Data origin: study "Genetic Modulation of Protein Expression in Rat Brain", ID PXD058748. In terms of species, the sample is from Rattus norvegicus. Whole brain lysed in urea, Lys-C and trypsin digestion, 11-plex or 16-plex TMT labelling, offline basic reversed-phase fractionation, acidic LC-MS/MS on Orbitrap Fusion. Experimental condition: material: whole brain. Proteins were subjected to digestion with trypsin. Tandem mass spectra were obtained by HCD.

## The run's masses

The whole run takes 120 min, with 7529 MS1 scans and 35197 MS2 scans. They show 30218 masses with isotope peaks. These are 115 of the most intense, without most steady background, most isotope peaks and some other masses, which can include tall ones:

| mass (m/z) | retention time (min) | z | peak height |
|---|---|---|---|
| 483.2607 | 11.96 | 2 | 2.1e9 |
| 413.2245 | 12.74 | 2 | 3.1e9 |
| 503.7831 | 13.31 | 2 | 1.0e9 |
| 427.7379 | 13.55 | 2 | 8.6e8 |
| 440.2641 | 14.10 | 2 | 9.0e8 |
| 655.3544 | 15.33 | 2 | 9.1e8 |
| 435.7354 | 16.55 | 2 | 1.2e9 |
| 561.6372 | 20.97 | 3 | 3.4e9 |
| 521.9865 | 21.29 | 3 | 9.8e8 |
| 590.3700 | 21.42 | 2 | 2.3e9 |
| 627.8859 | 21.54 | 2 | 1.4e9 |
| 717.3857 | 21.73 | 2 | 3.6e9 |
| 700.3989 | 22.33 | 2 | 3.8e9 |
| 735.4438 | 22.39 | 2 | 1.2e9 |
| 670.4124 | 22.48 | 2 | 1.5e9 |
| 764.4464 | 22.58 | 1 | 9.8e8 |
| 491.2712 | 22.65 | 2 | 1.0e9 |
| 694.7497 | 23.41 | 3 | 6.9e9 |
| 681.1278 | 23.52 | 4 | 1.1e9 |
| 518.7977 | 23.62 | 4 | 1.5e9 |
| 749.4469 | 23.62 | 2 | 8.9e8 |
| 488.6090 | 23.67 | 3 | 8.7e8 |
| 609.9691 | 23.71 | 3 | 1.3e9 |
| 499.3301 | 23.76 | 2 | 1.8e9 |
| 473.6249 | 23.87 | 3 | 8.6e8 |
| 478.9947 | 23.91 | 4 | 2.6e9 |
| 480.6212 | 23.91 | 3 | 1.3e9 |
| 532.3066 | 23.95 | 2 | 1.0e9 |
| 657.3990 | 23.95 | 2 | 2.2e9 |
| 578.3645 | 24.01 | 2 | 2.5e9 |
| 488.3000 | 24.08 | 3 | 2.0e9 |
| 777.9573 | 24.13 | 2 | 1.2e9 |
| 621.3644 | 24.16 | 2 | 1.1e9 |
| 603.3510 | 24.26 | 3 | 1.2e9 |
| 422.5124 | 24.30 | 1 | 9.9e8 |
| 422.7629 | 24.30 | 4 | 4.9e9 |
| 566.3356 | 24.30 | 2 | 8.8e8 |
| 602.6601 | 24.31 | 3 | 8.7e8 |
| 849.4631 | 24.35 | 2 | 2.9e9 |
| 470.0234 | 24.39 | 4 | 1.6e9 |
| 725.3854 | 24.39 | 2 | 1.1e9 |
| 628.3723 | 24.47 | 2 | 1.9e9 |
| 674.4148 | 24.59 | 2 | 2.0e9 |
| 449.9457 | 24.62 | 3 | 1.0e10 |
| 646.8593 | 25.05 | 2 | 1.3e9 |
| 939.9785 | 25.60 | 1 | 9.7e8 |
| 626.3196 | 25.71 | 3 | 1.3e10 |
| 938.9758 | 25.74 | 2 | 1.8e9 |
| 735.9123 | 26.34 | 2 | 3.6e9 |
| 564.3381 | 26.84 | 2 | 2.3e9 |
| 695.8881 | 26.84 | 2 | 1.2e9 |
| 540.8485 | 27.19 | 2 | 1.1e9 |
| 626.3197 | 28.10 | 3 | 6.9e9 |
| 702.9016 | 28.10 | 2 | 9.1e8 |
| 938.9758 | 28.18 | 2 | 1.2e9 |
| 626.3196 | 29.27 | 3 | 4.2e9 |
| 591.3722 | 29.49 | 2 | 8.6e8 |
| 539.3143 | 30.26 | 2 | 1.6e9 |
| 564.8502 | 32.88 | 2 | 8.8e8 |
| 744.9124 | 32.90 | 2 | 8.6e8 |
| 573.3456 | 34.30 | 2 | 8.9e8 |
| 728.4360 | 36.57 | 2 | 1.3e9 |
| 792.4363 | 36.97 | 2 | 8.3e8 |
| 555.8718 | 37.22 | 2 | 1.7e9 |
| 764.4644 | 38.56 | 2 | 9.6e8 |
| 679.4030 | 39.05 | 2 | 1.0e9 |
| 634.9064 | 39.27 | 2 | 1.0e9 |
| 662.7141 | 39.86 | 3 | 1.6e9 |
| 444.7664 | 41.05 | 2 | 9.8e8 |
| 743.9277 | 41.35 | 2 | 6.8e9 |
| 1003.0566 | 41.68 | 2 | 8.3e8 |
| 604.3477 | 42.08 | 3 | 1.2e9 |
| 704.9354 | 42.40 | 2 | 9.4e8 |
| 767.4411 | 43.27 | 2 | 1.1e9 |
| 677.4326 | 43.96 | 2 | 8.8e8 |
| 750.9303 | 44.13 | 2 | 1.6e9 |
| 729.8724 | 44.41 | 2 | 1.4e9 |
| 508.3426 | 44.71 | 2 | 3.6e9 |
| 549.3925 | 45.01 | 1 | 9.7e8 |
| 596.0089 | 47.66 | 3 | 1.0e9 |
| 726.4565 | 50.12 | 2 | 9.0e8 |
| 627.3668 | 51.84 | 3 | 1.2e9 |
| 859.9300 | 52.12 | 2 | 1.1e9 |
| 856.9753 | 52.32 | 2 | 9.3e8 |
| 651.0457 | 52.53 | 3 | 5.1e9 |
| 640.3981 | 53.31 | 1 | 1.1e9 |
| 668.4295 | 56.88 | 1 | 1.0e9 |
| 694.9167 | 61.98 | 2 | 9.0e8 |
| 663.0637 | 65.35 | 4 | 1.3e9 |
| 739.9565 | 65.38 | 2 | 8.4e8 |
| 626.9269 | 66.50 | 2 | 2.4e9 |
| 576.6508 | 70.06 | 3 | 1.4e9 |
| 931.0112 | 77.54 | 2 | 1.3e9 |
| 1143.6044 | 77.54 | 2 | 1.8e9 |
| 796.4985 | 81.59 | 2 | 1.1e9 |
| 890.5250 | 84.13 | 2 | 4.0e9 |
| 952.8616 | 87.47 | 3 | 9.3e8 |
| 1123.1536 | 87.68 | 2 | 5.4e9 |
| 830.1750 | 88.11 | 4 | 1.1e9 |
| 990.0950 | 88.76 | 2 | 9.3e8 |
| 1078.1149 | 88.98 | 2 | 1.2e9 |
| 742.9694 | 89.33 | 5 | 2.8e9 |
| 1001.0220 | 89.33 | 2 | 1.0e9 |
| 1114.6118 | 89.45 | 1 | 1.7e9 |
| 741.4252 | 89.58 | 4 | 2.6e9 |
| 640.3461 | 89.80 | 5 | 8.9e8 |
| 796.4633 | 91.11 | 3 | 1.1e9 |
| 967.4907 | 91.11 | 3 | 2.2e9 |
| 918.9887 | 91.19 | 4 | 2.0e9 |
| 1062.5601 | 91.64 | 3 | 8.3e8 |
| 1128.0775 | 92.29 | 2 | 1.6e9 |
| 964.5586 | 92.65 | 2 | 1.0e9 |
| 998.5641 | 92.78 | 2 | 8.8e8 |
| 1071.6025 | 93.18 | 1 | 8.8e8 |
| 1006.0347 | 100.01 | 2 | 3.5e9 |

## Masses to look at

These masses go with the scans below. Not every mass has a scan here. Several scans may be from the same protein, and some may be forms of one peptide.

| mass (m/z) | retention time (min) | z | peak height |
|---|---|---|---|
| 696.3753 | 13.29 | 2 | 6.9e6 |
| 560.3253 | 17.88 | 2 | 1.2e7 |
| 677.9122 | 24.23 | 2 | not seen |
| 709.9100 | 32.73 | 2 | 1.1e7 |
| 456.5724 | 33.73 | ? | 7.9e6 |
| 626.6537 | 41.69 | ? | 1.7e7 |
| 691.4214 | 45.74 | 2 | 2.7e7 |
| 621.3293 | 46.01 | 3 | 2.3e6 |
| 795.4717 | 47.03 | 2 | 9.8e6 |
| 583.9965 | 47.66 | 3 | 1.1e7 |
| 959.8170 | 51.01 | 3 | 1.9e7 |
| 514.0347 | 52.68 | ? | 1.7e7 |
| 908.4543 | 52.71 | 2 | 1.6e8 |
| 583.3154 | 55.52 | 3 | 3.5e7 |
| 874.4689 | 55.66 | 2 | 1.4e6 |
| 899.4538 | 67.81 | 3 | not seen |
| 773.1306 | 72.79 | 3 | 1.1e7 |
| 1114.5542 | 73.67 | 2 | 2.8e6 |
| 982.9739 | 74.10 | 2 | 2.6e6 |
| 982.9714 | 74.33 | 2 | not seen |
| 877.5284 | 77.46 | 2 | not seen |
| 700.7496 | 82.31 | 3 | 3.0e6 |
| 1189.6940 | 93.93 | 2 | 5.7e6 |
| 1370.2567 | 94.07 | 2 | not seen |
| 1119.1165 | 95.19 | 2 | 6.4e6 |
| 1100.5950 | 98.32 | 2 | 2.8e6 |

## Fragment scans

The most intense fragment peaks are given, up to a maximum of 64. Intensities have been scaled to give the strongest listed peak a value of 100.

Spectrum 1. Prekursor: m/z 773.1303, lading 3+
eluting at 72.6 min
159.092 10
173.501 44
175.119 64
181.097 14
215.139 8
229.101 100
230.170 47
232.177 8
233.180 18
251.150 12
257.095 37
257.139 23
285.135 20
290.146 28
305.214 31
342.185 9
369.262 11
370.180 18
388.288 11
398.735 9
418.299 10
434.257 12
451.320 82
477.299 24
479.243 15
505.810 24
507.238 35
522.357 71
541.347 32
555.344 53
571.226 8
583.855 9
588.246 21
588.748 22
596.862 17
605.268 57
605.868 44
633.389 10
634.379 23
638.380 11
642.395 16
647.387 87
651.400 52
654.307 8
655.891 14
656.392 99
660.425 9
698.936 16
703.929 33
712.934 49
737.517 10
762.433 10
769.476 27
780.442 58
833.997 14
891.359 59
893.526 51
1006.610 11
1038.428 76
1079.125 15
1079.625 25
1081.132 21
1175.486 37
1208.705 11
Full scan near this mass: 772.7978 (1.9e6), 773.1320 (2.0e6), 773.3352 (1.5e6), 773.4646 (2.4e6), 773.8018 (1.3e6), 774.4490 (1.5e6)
Candidate peptides:
1. [TMTpro]-K[TMTpro]SEGVTTILEEAK[TMTpro] (confidence 0.99)
Protein: Protein diaphanous homolog 1 (Diaph1, F1M775)
Interpreted peaks:
215.139 internal TI
305.214 tag ion
369.262 b1++
451.320 y1
477.299 b3++
505.810 b4++
522.357 y2
555.344 b5++
596.862 b6-H2O++
605.868 b6++
633.389 y3-H2O
634.379 y3-NH3
647.387 b7-H2O++
651.400 y3
656.392 b7++
703.929 b8-H2O++
712.934 b8++
737.517 b1
762.433 y4-H2O
769.476 b9++
780.442 y4
833.997 b10++
893.526 y5
1006.610 y6
1208.705 y8

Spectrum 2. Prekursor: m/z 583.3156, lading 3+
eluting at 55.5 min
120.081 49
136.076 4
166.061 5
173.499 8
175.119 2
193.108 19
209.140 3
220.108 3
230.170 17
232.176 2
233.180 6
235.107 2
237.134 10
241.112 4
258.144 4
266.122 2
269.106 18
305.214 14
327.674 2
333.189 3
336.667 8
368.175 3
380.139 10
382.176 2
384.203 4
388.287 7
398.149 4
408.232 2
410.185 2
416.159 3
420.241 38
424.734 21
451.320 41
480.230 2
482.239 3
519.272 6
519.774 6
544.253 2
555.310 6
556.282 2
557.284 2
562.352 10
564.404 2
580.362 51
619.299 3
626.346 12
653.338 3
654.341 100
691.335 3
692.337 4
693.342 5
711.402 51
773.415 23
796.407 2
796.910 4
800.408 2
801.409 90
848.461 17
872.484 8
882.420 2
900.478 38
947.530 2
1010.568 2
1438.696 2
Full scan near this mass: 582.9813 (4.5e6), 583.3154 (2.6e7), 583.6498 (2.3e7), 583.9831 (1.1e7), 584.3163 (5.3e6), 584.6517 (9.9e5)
Candidate peptides:
1. [TMTpro]-DYAFVHMEK[TMTpro] (confidence 0.99)
Protein: RNA-binding protein 14 (Rbm14, M0R9Q1)
Interpreted peaks:
120.081 imm. F
136.076 imm. Y
209.140 internal VH-CO
235.107 internal YA
237.134 internal VH
241.112 internal HM-CO
269.106 internal HM
305.214 tag ion
368.175 internal VHM
380.139 internal HME-H2O
382.176 internal YAF
384.203 internal FVH
398.149 internal HME
420.241 b1
424.734 y4++
451.320 y1
519.272 b6++
519.774 b6++ 13C
555.310 a2
562.352 y2-H2O
580.362 y2
626.346 a3
654.341 b3
711.402 y3
773.415 a4
801.409 b4
848.461 y4
872.484 a5
900.478 b5
947.530 y5

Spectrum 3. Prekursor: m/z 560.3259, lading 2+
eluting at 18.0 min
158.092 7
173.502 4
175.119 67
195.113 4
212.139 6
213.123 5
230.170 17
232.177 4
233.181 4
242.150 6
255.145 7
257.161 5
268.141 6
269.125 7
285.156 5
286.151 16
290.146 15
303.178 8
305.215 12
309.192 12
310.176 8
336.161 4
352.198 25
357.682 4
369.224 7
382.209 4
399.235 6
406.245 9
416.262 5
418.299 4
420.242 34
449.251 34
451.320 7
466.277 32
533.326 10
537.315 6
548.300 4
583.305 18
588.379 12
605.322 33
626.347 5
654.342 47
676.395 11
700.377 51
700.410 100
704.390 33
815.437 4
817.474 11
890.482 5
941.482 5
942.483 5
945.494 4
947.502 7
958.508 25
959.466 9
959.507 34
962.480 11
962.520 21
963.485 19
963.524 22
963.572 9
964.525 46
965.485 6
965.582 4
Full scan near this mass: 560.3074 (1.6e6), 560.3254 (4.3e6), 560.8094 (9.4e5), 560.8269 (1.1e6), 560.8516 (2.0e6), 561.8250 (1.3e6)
Candidate peptides:
1. [TMTpro]-DGAGVIQR (confidence 0.99)
Protein: SH2B adapter protein 1 (Sh2b1, Q62985)
Interpreted peaks:
158.092 y1-NH3
175.119 y1
285.156 internal GAGV
286.151 y2-NH3
303.178 y2
305.215 tag ion
399.235 y3-NH3
416.262 y3
420.242 b1
548.300 b3
605.322 b4
676.395 a5
700.410 y7
704.390 b5
817.474 b6

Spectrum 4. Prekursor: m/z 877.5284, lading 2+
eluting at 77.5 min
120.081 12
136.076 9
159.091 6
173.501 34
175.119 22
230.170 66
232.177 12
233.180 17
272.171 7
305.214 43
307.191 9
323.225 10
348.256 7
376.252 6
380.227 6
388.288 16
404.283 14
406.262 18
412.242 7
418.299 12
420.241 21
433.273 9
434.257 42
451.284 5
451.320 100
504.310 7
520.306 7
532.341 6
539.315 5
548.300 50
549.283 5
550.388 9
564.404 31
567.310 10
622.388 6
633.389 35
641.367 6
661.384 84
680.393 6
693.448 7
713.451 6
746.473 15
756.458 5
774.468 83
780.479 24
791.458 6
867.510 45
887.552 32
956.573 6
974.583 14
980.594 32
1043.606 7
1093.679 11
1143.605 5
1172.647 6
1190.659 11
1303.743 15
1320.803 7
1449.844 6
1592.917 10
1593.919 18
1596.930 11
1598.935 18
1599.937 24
Candidate peptides:
1. [TMTpro]-ENLILSSELK[TMTpro] (confidence 0.99)
Protein: Phosphatase and actin regulator 3 (Phactr3, Q6RFY2)
Interpreted peaks:
305.214 tag ion
406.262 a1
434.257 b1
451.320 y1
520.306 a2
548.300 b2
564.404 y2
633.389 a3
661.384 b3
693.448 y3
746.473 a4
756.458 b4-H2O
774.468 b4
780.479 y4
867.510 y5
887.552 b5
956.573 b6-H2O
974.583 b6
980.594 y6
1043.606 b7-H2O
1093.679 y7
1172.647 b8-H2O
1190.659 b8
1303.743 b9
1320.803 y9

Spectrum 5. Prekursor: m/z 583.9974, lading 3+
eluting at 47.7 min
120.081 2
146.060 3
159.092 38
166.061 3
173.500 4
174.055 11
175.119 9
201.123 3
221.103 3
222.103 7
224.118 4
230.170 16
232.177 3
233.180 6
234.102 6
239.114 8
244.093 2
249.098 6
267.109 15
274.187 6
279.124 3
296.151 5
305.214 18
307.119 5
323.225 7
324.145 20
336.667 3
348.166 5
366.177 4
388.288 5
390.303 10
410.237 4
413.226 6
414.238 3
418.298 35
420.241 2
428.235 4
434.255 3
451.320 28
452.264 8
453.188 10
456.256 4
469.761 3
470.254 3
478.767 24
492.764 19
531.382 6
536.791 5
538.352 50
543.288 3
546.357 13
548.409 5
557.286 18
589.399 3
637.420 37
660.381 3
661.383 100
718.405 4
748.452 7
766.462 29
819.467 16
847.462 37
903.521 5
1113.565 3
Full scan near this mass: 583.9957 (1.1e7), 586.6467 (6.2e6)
Candidate peptides:
1. [TMTpro]-LQDWHEVSK[TMTpro] (confidence 0.99)
Protein: Tubulin-specific chaperone cofactor E-like protein (Tbcel, Q5PQJ7)
Interpreted peaks:
159.092 imm. W
239.114 internal HE-CO
244.093 internal QD
249.098 internal HE-H2O
267.109 internal HE
296.151 internal WH-CO
305.214 tag ion
324.145 internal WH
348.166 internal HEV-H2O
366.177 internal HEV
390.303 a1
418.298 b1
451.320 y1
452.264 y5++
453.188 internal WHE
492.764 b5++
536.791 y6-NH3++
538.352 y2
546.357 b2
557.286 b6++
637.420 y3
661.383 b3
748.452 y4-H2O
766.462 y4
819.467 a4
847.462 b4
903.521 y5
1113.565 b6

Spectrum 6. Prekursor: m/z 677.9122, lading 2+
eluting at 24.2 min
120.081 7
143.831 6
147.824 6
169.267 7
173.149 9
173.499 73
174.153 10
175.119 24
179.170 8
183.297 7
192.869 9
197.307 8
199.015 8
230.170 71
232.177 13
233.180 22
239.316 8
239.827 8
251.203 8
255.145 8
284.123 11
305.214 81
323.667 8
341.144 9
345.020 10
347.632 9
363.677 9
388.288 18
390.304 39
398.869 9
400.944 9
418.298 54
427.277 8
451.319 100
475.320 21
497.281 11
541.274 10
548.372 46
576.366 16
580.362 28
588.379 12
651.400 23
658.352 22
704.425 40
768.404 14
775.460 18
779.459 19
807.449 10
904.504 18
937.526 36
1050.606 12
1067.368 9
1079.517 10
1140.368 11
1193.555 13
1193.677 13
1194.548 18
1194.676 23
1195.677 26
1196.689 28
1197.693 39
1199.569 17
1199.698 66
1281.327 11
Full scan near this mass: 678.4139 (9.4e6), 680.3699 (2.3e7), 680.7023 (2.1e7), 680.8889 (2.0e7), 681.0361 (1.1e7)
Candidate peptides:
1. [TMTpro]-LGTQAEK[TMTpro] (confidence 0.99)
Protein: PTPRF interacting protein alpha 4 (Ppfia4, A0A8I5ZQL8)
Interpreted peaks:
305.214 tag ion
390.304 a1
418.298 b1
451.319 y1
475.320 b2
548.372 a3
576.366 b3
580.362 y2
651.400 y3
704.425 b4
775.460 b5
779.459 y4
904.504 b6
937.526 y6

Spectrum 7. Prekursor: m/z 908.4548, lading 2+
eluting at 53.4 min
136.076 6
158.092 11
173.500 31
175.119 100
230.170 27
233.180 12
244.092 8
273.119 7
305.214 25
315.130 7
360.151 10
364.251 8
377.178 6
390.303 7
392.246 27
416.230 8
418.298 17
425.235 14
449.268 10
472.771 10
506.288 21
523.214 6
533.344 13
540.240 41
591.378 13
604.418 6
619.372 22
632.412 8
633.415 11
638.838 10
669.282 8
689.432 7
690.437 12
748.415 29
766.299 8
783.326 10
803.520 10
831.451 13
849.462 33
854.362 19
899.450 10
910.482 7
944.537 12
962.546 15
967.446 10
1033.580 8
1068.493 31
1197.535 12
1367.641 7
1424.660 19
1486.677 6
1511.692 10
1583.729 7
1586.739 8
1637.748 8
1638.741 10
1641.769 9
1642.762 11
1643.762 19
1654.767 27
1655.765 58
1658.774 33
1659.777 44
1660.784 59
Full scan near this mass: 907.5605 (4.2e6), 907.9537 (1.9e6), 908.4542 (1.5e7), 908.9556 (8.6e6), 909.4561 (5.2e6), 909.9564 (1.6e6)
Candidate peptides:
1. [TMTpro]-SGGIETIANEYSDR (confidence 0.99)
Protein: Heat shock 70 kDa protein 4L (Hspa4l, F7F2F3)
Interpreted peaks:
136.076 imm. Y
158.092 y1-NH3
175.119 y1
244.092 internal NE
273.119 y2-NH3
305.214 tag ion
315.130 internal ANE
360.151 y3-NH3
364.251 a1
377.178 y3
392.246 b1
449.268 b2
506.288 b3
523.214 y4-NH3
540.240 y4
591.378 a4
619.372 b4
669.282 y5
748.415 b5
766.299 y6-NH3
783.326 y6
831.451 b6-H2O
849.462 b6
854.362 y7
899.450 parent-H2O++
944.537 b7-H2O
962.546 b7
967.446 y8
1033.580 b8
1068.493 y9
1197.535 y10
1367.641 y12
1424.660 y13

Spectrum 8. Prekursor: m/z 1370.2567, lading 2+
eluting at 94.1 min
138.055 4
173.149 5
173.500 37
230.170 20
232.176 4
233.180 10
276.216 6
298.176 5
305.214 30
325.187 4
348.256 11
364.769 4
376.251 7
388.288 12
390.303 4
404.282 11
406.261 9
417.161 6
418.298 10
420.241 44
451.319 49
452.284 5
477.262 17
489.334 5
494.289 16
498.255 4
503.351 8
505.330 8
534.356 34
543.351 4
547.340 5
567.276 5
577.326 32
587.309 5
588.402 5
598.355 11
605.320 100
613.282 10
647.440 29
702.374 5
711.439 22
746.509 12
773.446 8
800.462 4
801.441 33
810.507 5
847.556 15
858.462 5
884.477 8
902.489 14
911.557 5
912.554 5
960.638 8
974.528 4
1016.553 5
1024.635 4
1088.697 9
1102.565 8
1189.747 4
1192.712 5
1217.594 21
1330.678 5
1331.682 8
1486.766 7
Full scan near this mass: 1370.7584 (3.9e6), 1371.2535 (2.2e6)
Candidate peptides:
1. [TMTpro]-DGQPVTAEDLGVTGALTVLM[Oxidation]K[TMTpro] (confidence 0.99)
Protein: Monofunctional C1-tetrahydrofolate synthase, mitochondrial (Mthfd1l, B2GUZ3)
Interpreted peaks:
298.176 internal PVT
305.214 tag ion
325.187 internal QPV
417.161 internal TAED
420.241 b1
451.319 y1
477.262 b2
498.255 internal PVTAE
534.356 y2-CH4SO
577.326 a3
587.309 b3-H2O
598.355 y2
605.320 b3
613.282 internal PVTAED
647.440 y3-CH4SO
702.374 b4
711.439 y3
746.509 y4-CH4SO
773.446 a5
801.441 b5
810.507 y4
847.556 y5-CH4SO
884.477 b6-H2O
902.489 b6
911.557 y5
912.554 y5 13C
960.638 y6-CH4SO
1024.635 y6
1088.697 y8-CH4SO
1102.565 b8
1189.747 y9-CH4SO
1217.594 b9
1330.678 b10
1331.682 b10 13C
1486.766 b12

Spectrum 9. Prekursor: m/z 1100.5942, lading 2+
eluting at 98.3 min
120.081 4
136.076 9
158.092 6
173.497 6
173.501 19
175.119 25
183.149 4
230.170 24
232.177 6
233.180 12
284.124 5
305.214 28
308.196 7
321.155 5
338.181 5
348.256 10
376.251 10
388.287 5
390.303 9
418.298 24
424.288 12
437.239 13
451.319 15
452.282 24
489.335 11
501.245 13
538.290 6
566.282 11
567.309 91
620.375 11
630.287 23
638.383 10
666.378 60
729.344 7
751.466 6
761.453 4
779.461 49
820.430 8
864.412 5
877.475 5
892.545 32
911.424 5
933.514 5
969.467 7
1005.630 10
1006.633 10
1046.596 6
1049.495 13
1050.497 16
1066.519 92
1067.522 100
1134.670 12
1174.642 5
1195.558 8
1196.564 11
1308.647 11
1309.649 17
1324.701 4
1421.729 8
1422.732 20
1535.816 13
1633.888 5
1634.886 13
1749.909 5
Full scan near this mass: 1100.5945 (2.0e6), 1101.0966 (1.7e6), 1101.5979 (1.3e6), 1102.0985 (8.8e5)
Candidate peptides:
1. [TMTpro]-FDVILLEPPLEEYYR (confidence 0.99)
Protein: N(6)-adenosine-methyltransferase non-catalytic subunit METTL14 (Mettl14, A6HVI9)
Interpreted peaks:
120.081 imm. F
136.076 imm. Y
158.092 y1-NH3
175.119 y1
305.214 tag ion
308.196 internal PPL
321.155 y2-NH3
338.181 y2
424.288 a1
437.239 internal LEPP
452.282 b1
501.245 y3
566.282 internal PPLEE
567.309 b2
630.287 y4
638.383 a3
666.378 b3
729.344 internal PPLEEY
751.466 a4
761.453 b4-H2O
779.461 b4
892.545 b5
969.467 y7
1005.630 b6
1006.633 b6 13C
1049.495 y8-NH3
1050.497 y8-NH3 13C
1066.519 y8
1067.522 y8 13C
1134.670 b7
1195.558 y9
1196.564 y9 13C
1308.647 y10
1309.649 y10 13C
1421.729 y11
1633.888 y13

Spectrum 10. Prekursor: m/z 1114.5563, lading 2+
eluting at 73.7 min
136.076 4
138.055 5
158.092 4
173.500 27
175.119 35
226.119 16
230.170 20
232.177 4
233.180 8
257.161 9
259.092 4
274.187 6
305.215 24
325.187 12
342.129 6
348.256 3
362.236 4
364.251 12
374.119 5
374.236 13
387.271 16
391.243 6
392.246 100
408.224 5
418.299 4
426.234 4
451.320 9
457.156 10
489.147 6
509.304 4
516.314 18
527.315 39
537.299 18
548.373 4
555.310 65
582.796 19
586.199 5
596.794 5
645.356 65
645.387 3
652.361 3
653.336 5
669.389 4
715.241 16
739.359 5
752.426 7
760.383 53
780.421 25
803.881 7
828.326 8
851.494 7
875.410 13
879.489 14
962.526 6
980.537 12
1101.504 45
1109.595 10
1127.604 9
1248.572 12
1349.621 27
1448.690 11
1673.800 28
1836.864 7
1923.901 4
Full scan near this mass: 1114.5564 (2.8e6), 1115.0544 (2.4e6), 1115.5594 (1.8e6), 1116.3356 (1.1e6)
Candidate peptides:
1. [TMTpro]-SYPQVTFPEDDEEIVR (confidence 0.99)
Protein: Sprouty-related, EVH1 domain-containing protein 2 (Spred2, Q3C2P8)
Interpreted peaks:
136.076 imm. Y
158.092 y1-NH3
175.119 y1
226.119 internal PQ
257.161 y2-NH3
259.092 internal EE
274.187 y2
305.215 tag ion
325.187 internal PQV
342.129 internal PED
364.251 a1
374.119 internal DEE
387.271 y3
392.246 b1
426.234 internal PQVT
457.156 internal PEDD
489.147 internal EDDE
516.314 y4
527.315 a2
537.299 b2-H2O
555.310 b2
586.199 internal PEDDE
645.356 y5
652.361 b3
715.241 internal PEDDEE
752.426 a4
760.383 y6
780.421 b4
851.494 a5
875.410 y7
879.489 b5
962.526 b6-H2O
980.537 b6
1101.504 y9
1109.595 b7-H2O
1127.604 b7
1248.572 y10
1349.621 y11
1448.690 y12
1673.800 y14
1836.864 y15

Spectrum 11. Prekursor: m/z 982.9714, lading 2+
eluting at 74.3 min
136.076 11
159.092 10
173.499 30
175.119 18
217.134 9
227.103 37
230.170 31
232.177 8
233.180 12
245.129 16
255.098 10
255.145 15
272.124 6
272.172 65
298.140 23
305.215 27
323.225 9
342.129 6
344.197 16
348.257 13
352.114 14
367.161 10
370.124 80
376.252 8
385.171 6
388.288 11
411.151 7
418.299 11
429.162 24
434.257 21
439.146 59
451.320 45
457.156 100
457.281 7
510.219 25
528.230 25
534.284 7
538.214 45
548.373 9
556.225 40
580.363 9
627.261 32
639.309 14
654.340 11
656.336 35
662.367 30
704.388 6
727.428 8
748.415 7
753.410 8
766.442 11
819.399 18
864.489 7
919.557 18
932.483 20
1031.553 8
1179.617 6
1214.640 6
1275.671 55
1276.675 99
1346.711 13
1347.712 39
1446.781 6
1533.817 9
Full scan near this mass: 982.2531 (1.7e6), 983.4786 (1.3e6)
Candidate peptides:
1. [Acetyl]-M[Oxidation]ENSVAPFVLYPGTEPR (confidence 0.99)
Protein: Kelch repeat and BTB domain containing 11 (Kbtbd11, D4A5J1)
Interpreted peaks:
136.076 imm. Y
175.119 y1
255.098 b2-CH4SO
255.145 y2-NH3
272.172 y2
639.309 y6-NH3
656.336 y6
819.399 y7
932.483 y8
1031.553 y9
1275.671 y11
1346.711 y12

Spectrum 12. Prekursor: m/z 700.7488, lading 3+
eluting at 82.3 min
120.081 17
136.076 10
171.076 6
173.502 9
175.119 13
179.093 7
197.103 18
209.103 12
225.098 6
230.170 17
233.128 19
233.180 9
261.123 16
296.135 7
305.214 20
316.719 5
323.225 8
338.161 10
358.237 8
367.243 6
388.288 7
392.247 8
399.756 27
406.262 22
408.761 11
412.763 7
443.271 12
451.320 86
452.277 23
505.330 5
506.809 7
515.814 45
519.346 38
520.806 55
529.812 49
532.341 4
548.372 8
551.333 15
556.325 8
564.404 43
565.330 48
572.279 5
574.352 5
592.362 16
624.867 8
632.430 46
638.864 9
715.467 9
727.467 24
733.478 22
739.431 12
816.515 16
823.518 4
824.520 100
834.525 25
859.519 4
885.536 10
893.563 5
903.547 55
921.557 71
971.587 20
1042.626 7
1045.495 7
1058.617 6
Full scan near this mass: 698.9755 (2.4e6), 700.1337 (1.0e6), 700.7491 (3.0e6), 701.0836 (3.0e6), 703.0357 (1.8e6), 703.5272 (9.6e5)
Candidate peptides:
1. [TMTpro]-TILTTSHAFPYIK[TMTpro] (confidence 0.99)
Protein: Dedicator of cytokinesis 7 (Dock7, A0A8I6ACL2)
Interpreted peaks:
120.081 imm. F
136.076 imm. Y
197.103 internal SH-CO
209.103 internal HA
225.098 internal SH
233.128 internal PY-CO
261.123 internal PY
296.135 internal SHA
305.214 tag ion
406.262 b1
412.763 y4++
451.320 y1
519.346 b2
520.806 b7-H2O++
529.812 b7++
556.325 b8-H2O++
564.404 y2
565.330 b8++
632.430 b3
638.864 b9++
715.467 b4-H2O
727.467 y3
733.478 b4
816.515 b5-H2O
824.520 y4
834.525 b5
893.563 a6
903.547 b6-H2O
921.557 b6
971.587 y5
1042.626 y6
1058.617 b7

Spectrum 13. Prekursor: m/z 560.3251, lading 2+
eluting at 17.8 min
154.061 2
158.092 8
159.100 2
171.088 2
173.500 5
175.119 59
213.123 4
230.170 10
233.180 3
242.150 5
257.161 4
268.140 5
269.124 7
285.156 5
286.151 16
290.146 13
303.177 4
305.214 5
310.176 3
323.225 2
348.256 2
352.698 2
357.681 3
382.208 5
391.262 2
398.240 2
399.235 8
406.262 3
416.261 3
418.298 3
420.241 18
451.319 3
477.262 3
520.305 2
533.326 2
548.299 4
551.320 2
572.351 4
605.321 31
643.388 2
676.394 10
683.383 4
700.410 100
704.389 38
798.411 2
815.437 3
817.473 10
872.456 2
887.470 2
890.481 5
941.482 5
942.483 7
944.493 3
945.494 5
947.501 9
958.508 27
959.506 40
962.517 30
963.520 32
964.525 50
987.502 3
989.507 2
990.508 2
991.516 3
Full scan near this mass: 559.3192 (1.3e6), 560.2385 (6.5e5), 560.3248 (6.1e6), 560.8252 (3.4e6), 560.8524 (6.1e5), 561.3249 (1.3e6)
Same precursor as scan 3 and at about the same time. Recurring here: scan 3's b3, b4, b5, b6, y1, y2, y3 and y7.
Candidate peptides:
1. [TMTpro]-DGAGVIQR (confidence 0.99)
Protein: SH2B adapter protein 1 (Sh2b1, Q62985)
Interpreted peaks:
158.092 y1-NH3
175.119 y1
242.150 internal IQ
285.156 internal GAGV
286.151 y2-NH3
303.177 y2
305.214 tag ion
398.240 internal GVIQ
399.235 y3-NH3
416.261 y3
420.241 b1
477.262 b2
520.305 a3
548.299 b3
551.320 parent-H2O++
572.351 y5
605.321 b4
643.388 y6
676.394 a5
683.383 y7-NH3
700.410 y7
704.389 b5
817.473 b6

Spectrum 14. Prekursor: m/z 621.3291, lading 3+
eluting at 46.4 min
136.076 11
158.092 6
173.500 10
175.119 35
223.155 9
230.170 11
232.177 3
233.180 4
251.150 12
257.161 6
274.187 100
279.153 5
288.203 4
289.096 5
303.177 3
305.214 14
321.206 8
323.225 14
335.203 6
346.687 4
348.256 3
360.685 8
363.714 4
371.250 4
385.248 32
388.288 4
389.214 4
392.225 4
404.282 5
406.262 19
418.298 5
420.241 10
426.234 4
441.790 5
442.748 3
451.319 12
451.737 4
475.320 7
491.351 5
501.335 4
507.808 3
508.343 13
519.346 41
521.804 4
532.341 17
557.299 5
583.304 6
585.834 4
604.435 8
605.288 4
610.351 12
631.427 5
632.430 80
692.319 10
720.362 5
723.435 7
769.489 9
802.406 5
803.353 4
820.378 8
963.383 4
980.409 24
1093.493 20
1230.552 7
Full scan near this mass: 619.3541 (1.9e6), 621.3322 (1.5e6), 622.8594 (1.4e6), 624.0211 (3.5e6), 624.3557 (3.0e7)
Candidate peptides:
1. [TMTpro]-TLLHLC[Carbamidomethyl]QSSEDVR (confidence 0.99)
Protein: Pentatricopeptide repeat-containing protein 2, mitochondrial (Ptcd2, A0A8I5ZPV5)
Interpreted peaks:
158.092 y1-NH3
175.119 y1
223.155 internal LH-CO
251.150 internal LH
257.161 y2-NH3
274.187 y2
289.096 internal C[Carbamidomethyl]Q
305.214 tag ion
385.248 b4++
389.214 y3
406.262 b1
441.790 b5++
491.351 a2
501.335 b2-H2O
519.346 b2
521.804 b6++
585.834 b7++
604.435 a3
605.288 y5
632.430 b3
692.319 y6
769.489 b4
803.353 y7-NH3
820.378 y7
963.383 y8-NH3
980.409 y8
1093.493 y9
1230.552 y10

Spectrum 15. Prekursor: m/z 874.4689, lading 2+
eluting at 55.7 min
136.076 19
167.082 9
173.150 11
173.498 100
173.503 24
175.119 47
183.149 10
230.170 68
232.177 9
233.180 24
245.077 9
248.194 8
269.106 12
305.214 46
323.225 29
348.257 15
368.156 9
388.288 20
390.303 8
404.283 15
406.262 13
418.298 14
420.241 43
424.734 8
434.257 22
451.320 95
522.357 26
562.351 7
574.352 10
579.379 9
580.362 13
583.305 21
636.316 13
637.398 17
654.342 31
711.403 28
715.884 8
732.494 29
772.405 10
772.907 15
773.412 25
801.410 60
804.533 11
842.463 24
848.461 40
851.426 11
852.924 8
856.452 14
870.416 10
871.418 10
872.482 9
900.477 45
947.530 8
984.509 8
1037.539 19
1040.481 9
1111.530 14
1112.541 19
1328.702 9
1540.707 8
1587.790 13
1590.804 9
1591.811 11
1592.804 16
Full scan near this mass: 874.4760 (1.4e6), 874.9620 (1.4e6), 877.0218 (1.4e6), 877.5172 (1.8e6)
The same neutral mass as scan 2, at another charge and at about the same time. The peaks in common include scan 2's b4, b5, y1, y2, y3, y4, y4++ and y5.
Candidate peptides:
1. [TMTpro]-DYAFVHMEK[TMTpro] (confidence 0.99)
Protein: RNA-binding protein 14 (Rbm14, M0R9Q1)
Interpreted peaks:
136.076 imm. Y
305.214 tag ion
420.241 b1
424.734 y4++
451.320 y1
562.351 y2-H2O
580.362 y2
583.305 b2
654.342 b3
711.403 y3
773.412 a4
801.410 b4
848.461 y4
872.482 a5
900.477 b5
947.530 y5
1037.539 b6
1328.702 y8

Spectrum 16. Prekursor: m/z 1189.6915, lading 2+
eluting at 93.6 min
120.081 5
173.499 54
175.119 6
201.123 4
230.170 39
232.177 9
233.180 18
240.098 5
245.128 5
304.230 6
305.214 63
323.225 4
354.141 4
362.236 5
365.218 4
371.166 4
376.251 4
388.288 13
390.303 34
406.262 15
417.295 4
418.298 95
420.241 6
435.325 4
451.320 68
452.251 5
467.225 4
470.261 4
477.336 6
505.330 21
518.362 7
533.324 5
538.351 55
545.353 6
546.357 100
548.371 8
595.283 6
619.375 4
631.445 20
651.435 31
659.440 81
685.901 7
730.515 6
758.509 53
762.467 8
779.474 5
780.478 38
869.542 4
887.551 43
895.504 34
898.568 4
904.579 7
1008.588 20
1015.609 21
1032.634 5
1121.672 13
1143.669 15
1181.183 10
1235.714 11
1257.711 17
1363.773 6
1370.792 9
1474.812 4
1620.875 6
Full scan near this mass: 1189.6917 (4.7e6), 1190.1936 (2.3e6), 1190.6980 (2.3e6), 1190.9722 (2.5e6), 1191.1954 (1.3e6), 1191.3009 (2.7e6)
Candidate peptides:
1. [TMTpro]-LQIVEQQNLIDELSK[TMTpro] (confidence 0.99)
Protein: Janus kinase and microtubule interacting protein 3 (Jakmip3, D3ZXX4)
Interpreted peaks:
201.123 internal LS
305.214 tag ion
371.166 internal QQN
390.303 a1
418.298 b1
451.320 y1
470.261 internal QIVE
518.362 a2
538.351 y2
546.357 b2
631.445 a3
651.435 y3
659.440 b3
730.515 a4
758.509 b4
762.467 y4-H2O
780.478 y4
869.542 b5-H2O
887.551 b5
895.504 y5
1008.588 y6
1015.609 b6
1121.672 y7
1143.669 b7
1181.183 parent-NH3++
1235.714 y8
1257.711 b8
1363.773 y9
1370.792 b9
1474.812 y10-NH3
1620.875 y11

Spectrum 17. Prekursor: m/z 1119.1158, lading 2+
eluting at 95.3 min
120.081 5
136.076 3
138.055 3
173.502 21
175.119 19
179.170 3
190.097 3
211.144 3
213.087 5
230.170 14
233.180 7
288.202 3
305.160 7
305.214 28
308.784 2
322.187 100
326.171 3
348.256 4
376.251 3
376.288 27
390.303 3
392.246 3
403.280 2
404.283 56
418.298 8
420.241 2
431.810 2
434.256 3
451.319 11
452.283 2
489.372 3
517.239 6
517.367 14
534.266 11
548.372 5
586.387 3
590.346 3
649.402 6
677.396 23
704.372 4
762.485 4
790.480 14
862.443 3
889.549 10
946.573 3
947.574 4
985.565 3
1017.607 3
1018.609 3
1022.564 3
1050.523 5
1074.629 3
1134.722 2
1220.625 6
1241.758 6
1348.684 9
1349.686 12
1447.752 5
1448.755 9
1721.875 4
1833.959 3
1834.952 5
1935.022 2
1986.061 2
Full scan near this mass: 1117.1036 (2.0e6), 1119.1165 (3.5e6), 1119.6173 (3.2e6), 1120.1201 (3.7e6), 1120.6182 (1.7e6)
Candidate peptides:
1. [TMTpro]-VIC[Carbamidomethyl]LVGAGISTSAGIPDFR (confidence 0.99)
Protein: NAD-dependent protein deacetylase sirtuin-2 (Sirt2, Q5RJQ4)
Interpreted peaks:
120.081 imm. F
175.119 y1
211.144 internal IP
213.087 internal PD
305.160 y2-NH3
305.214 tag ion
322.187 y2
326.171 internal IPD
376.288 a1
404.283 b1
489.372 a2
517.239 y4-NH3
517.367 b2
534.266 y4
649.402 a3
677.396 b3
704.372 y6
762.485 a4
790.480 b4
862.443 y8
889.549 b5
946.573 b6
1017.607 b7
1018.609 b7 13C
1050.523 y10
1074.629 b8
1220.625 y12
1348.684 y14
1349.686 y14 13C
1447.752 y15
1833.959 y18
1834.952 y18 13C

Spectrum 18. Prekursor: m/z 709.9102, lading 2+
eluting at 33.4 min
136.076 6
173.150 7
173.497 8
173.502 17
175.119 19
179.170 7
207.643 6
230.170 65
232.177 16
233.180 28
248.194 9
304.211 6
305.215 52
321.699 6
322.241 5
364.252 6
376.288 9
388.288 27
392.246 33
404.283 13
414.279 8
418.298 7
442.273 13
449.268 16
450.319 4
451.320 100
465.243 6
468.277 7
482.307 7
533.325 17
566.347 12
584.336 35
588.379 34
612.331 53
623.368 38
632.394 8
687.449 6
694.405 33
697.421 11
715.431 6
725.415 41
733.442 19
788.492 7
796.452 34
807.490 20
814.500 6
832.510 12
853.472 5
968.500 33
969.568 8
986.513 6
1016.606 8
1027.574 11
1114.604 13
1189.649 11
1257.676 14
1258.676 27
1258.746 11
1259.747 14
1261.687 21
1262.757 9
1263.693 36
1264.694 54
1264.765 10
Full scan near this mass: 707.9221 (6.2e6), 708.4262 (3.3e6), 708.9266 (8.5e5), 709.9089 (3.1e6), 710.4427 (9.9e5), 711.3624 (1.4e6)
Candidate peptides:
1. [TMTpro]-SGYLAGDK[TMTpro] (confidence 0.99)
Protein: Moesin (Msn, O35763)
Interpreted peaks:
136.076 imm. Y
305.215 tag ion
364.252 a1
392.246 b1
449.268 b2
451.320 y1
566.347 y2
584.336 a3
612.331 b3
623.368 y3
694.405 y4
697.421 a4
725.415 b4
796.452 b5
807.490 y5
853.472 b6
968.500 b7
1027.574 y7

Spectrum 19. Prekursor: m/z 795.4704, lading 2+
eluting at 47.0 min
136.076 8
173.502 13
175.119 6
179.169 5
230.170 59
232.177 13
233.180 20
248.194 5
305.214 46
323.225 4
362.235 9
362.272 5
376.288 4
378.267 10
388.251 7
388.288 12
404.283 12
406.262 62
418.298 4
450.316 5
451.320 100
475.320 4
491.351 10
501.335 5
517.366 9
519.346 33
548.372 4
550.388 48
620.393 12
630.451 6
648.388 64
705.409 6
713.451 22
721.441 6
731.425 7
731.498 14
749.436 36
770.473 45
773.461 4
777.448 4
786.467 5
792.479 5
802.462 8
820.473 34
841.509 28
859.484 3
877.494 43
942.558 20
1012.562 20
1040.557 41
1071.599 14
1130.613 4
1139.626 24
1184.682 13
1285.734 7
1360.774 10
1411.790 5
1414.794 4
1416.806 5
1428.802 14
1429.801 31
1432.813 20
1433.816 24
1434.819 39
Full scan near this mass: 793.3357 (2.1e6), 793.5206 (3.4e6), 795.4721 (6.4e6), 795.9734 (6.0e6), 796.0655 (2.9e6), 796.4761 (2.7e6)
Candidate peptides:
1. [TMTpro]-TLETAGYVK[TMTpro] (confidence 0.99)
Protein: Janus kinase and microtubule interacting protein 3 (Jakmip3, D3ZXX4)
Interpreted peaks:
136.076 imm. Y
305.214 tag ion
378.267 a1
406.262 b1
451.320 y1
491.351 a2
501.335 b2-H2O
519.346 b2
550.388 y2
620.393 a3
648.388 b3
713.451 y3
721.441 a4
731.425 b4-H2O
749.436 b4
770.473 y4
786.467 parent-H2O++
792.479 a5
802.462 b5-H2O
820.473 b5
841.509 y5
859.484 b6-H2O
877.494 b6
942.558 y6
1012.562 a7
1040.557 b7
1071.599 y7
1139.626 b8
1184.682 y8

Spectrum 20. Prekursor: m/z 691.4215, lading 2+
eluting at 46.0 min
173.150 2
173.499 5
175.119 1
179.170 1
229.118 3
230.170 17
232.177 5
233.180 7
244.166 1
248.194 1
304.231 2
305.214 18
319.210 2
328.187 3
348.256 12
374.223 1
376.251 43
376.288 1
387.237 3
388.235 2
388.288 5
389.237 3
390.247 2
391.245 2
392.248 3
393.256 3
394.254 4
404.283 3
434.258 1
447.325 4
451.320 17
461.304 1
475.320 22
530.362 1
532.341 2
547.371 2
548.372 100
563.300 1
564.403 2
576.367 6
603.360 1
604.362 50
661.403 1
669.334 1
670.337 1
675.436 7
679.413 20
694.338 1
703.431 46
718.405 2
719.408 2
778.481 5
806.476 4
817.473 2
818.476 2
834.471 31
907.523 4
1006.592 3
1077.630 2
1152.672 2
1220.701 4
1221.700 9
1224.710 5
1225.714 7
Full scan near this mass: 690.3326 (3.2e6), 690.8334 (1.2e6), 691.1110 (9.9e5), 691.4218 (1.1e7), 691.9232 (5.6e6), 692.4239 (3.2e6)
Candidate peptides:
1. [TMTpro]-AVEVMPK[TMTpro] (confidence 0.99)
Protein: Gelsolin (Gsn, Q68FP1)
Interpreted peaks:
229.118 internal VE
305.214 tag ion
328.187 internal VEV
348.256 a1
376.251 b1
447.325 a2
451.320 y1
475.320 b2
530.362 y2-H2O
548.372 y2
576.367 a3
604.362 b3
661.403 y3-H2O
675.436 a4
679.413 y3
703.431 b4
778.481 y4
806.476 a5
834.471 b5
907.523 y5
1006.592 y6

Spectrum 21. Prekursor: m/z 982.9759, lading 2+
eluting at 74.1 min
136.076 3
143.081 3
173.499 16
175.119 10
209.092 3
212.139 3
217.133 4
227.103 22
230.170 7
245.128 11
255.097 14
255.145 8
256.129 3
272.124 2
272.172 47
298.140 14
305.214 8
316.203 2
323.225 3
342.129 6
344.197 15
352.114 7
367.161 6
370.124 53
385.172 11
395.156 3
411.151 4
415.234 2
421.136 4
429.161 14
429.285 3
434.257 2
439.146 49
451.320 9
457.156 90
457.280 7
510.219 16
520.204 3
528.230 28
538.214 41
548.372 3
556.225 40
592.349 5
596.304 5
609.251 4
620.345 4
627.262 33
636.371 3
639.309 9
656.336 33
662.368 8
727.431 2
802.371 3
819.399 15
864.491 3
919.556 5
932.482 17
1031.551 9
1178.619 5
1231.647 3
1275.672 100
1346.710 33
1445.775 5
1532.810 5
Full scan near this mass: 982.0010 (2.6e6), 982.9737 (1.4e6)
Same precursor as scan 11 and at about the same time. The peaks in common include scan 11's y1, y2, y6, y7, y8, y9, y11 and y12.
Candidate peptides:
1. [Acetyl]-M[Oxidation]ENSVAPFVLYPGTEPR (confidence 0.99)
Protein: Kelch repeat and BTB domain containing 11 (Kbtbd11, D4A5J1)
Interpreted peaks:
136.076 imm. Y
175.119 y1
255.097 b2-CH4SO
255.145 y2-NH3
256.129 internal PGT
272.172 y2
344.197 internal PFV
385.172 internal PGTE
415.234 internal VAPF
457.280 internal PFVL
620.345 internal PFVLY
639.309 y6-NH3
656.336 y6
802.371 y7-NH3
819.399 y7
932.482 y8
1031.551 y9
1178.619 y10
1275.672 y11
1346.710 y12
1445.775 y13
1532.810 y14

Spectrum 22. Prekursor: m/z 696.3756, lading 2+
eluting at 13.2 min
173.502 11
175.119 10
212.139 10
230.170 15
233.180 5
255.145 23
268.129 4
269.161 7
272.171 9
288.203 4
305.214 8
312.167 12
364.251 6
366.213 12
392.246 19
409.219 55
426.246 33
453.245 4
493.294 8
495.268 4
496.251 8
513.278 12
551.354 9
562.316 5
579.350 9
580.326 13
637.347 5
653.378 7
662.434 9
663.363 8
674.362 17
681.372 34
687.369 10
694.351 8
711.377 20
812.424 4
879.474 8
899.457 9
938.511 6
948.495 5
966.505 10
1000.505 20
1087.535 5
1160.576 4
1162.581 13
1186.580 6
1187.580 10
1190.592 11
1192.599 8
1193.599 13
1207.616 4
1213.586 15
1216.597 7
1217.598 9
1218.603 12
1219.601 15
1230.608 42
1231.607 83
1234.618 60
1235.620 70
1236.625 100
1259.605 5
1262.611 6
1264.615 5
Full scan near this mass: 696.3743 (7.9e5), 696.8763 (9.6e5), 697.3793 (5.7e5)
Candidate peptides:
1. [TMTpro]-STSTPTSPGPR (confidence 0.99)
Protein: Ataxin 2-like (Atxn2l, A0A8J8XYP8)
Interpreted peaks:
175.119 y1
255.145 y2-NH3
272.171 y2
305.214 tag ion
312.167 y3-NH3
364.251 a1
392.246 b1
409.219 y4-NH3
426.246 y4
493.294 b2
495.268 y5-H2O
496.251 y5-NH3
513.278 y5
562.316 b3-H2O
580.326 b3
653.378 a4
663.363 b4-H2O
681.372 b4
687.369 parent-H2O++
694.351 y7-NH3
711.377 y7
812.424 y8
879.474 b6
899.457 y9
938.511 a7
948.495 b7-H2O
966.505 b7
1000.505 y10

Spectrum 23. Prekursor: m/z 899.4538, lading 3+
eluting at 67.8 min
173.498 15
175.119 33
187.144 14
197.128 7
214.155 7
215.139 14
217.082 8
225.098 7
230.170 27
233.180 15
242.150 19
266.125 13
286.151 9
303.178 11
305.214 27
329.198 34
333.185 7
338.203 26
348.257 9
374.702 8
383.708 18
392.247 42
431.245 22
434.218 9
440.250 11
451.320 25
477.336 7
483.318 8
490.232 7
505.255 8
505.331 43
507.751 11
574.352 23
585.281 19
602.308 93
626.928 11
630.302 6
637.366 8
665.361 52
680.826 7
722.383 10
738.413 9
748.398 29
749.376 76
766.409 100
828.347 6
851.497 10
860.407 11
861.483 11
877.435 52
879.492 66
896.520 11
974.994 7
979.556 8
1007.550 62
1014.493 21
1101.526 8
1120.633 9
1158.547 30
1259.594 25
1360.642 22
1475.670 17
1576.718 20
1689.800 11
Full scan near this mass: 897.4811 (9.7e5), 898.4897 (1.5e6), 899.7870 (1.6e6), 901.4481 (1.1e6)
Candidate peptides:
1. [TMTpro]-SIC[Carbamidomethyl]TLQITDTTGSHQFPAMQR (confidence 0.99)
Protein: DIRAS family GTPase 2 (Diras2, A0A8I5ZKR8)
Interpreted peaks:
175.119 y1
187.144 internal TL-CO
197.128 internal TL-H2O
214.155 internal LQ-CO
215.139 internal TL
217.082 internal TD
225.098 internal SH
242.150 internal LQ
266.125 internal HQ
286.151 y2-NH3
303.178 y2
305.214 tag ion
392.247 b1
434.218 y3
477.336 a2
505.255 y4
505.331 b2
507.751 y8++
585.281 y5-NH3
602.308 y5
630.302 y11++
637.366 a3
665.361 b3
680.826 y12++
738.413 a4
748.398 b4-H2O
749.376 y6
766.409 b4
851.497 a5
860.407 y7-NH3
861.483 b5-H2O
877.435 y7
879.492 b5
979.556 a6
1007.550 b6
1014.493 y8
1101.526 y9
1120.633 b7
1158.547 y10
1259.594 y11
1360.642 y12
1475.670 y13
1576.718 y14
1689.800 y15

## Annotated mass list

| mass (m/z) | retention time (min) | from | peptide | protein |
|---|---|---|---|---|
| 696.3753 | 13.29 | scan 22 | [TMTpro]-STSTPTSPGPR | Atxn2l |
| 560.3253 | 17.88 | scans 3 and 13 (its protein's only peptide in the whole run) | [TMTpro]-DGAGVIQR | Sh2b1 (rests on one peptide) |
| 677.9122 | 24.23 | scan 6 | [TMTpro]-LGTQAEK[TMTpro] | Ppfia4 |
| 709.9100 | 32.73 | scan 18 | [TMTpro]-SGYLAGDK[TMTpro] | Msn |
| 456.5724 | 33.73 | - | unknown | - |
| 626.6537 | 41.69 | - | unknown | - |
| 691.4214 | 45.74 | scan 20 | [TMTpro]-AVEVMPK[TMTpro] | Gsn |
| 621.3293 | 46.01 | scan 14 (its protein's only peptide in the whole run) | [TMTpro]-TLLHLC[Carbamidomethyl]QSSEDVR | Ptcd2 (rests on one peptide) |
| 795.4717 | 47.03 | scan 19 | [TMTpro]-TLETAGYVK[TMTpro] | Jakmip3 |
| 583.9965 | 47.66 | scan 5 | [TMTpro]-LQDWHEVSK[TMTpro] | Tbcel |
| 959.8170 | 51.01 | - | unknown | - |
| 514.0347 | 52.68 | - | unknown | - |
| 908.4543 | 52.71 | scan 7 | [TMTpro]-SGGIETIANEYSDR | Hspa4l |
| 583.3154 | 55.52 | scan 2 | [TMTpro]-DYAFVHMEK[TMTpro] | Rbm14 |
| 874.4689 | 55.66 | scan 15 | [TMTpro]-DYAFVHMEK[TMTpro] | Rbm14 |
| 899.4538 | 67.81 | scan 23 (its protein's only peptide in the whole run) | [TMTpro]-SIC[Carbamidomethyl]TLQITDTTGSHQFPAMQR | Diras2 (rests on one peptide) |
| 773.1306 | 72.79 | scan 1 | [TMTpro]-K[TMTpro]SEGVTTILEEAK[TMTpro] | Diaph1 |
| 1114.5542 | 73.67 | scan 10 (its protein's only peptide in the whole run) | [TMTpro]-SYPQVTFPEDDEEIVR | Spred2 (rests on one peptide) |
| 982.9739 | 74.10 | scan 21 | [Acetyl]-M[Oxidation]ENSVAPFVLYPGTEPR | Kbtbd11 |
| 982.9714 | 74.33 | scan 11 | [Acetyl]-M[Oxidation]ENSVAPFVLYPGTEPR | Kbtbd11 |
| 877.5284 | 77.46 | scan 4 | [TMTpro]-ENLILSSELK[TMTpro] | Phactr3 |
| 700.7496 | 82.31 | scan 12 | [TMTpro]-TILTTSHAFPYIK[TMTpro] | Dock7 |
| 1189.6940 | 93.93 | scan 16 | [TMTpro]-LQIVEQQNLIDELSK[TMTpro] | Jakmip3 |
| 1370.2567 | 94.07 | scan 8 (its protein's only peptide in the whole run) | [TMTpro]-DGQPVTAEDLGVTGALTVLM[Oxidation]K[TMTpro] | Mthfd1l (rests on one peptide) |
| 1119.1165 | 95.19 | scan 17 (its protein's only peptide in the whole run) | [TMTpro]-VIC[Carbamidomethyl]LVGAGISTSAGIPDFR | Sirt2 (rests on one peptide) |
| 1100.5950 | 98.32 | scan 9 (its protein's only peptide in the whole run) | [TMTpro]-FDVILLEPPLEEYYR | Mettl14 (rests on one peptide) |

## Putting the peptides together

- Scans 16 and 19: 2 peptides of Janus kinase and microtubule interacting protein 3 (Jakmip3, D3ZXX4). These scans cover residues 402-425 of its 846 residues.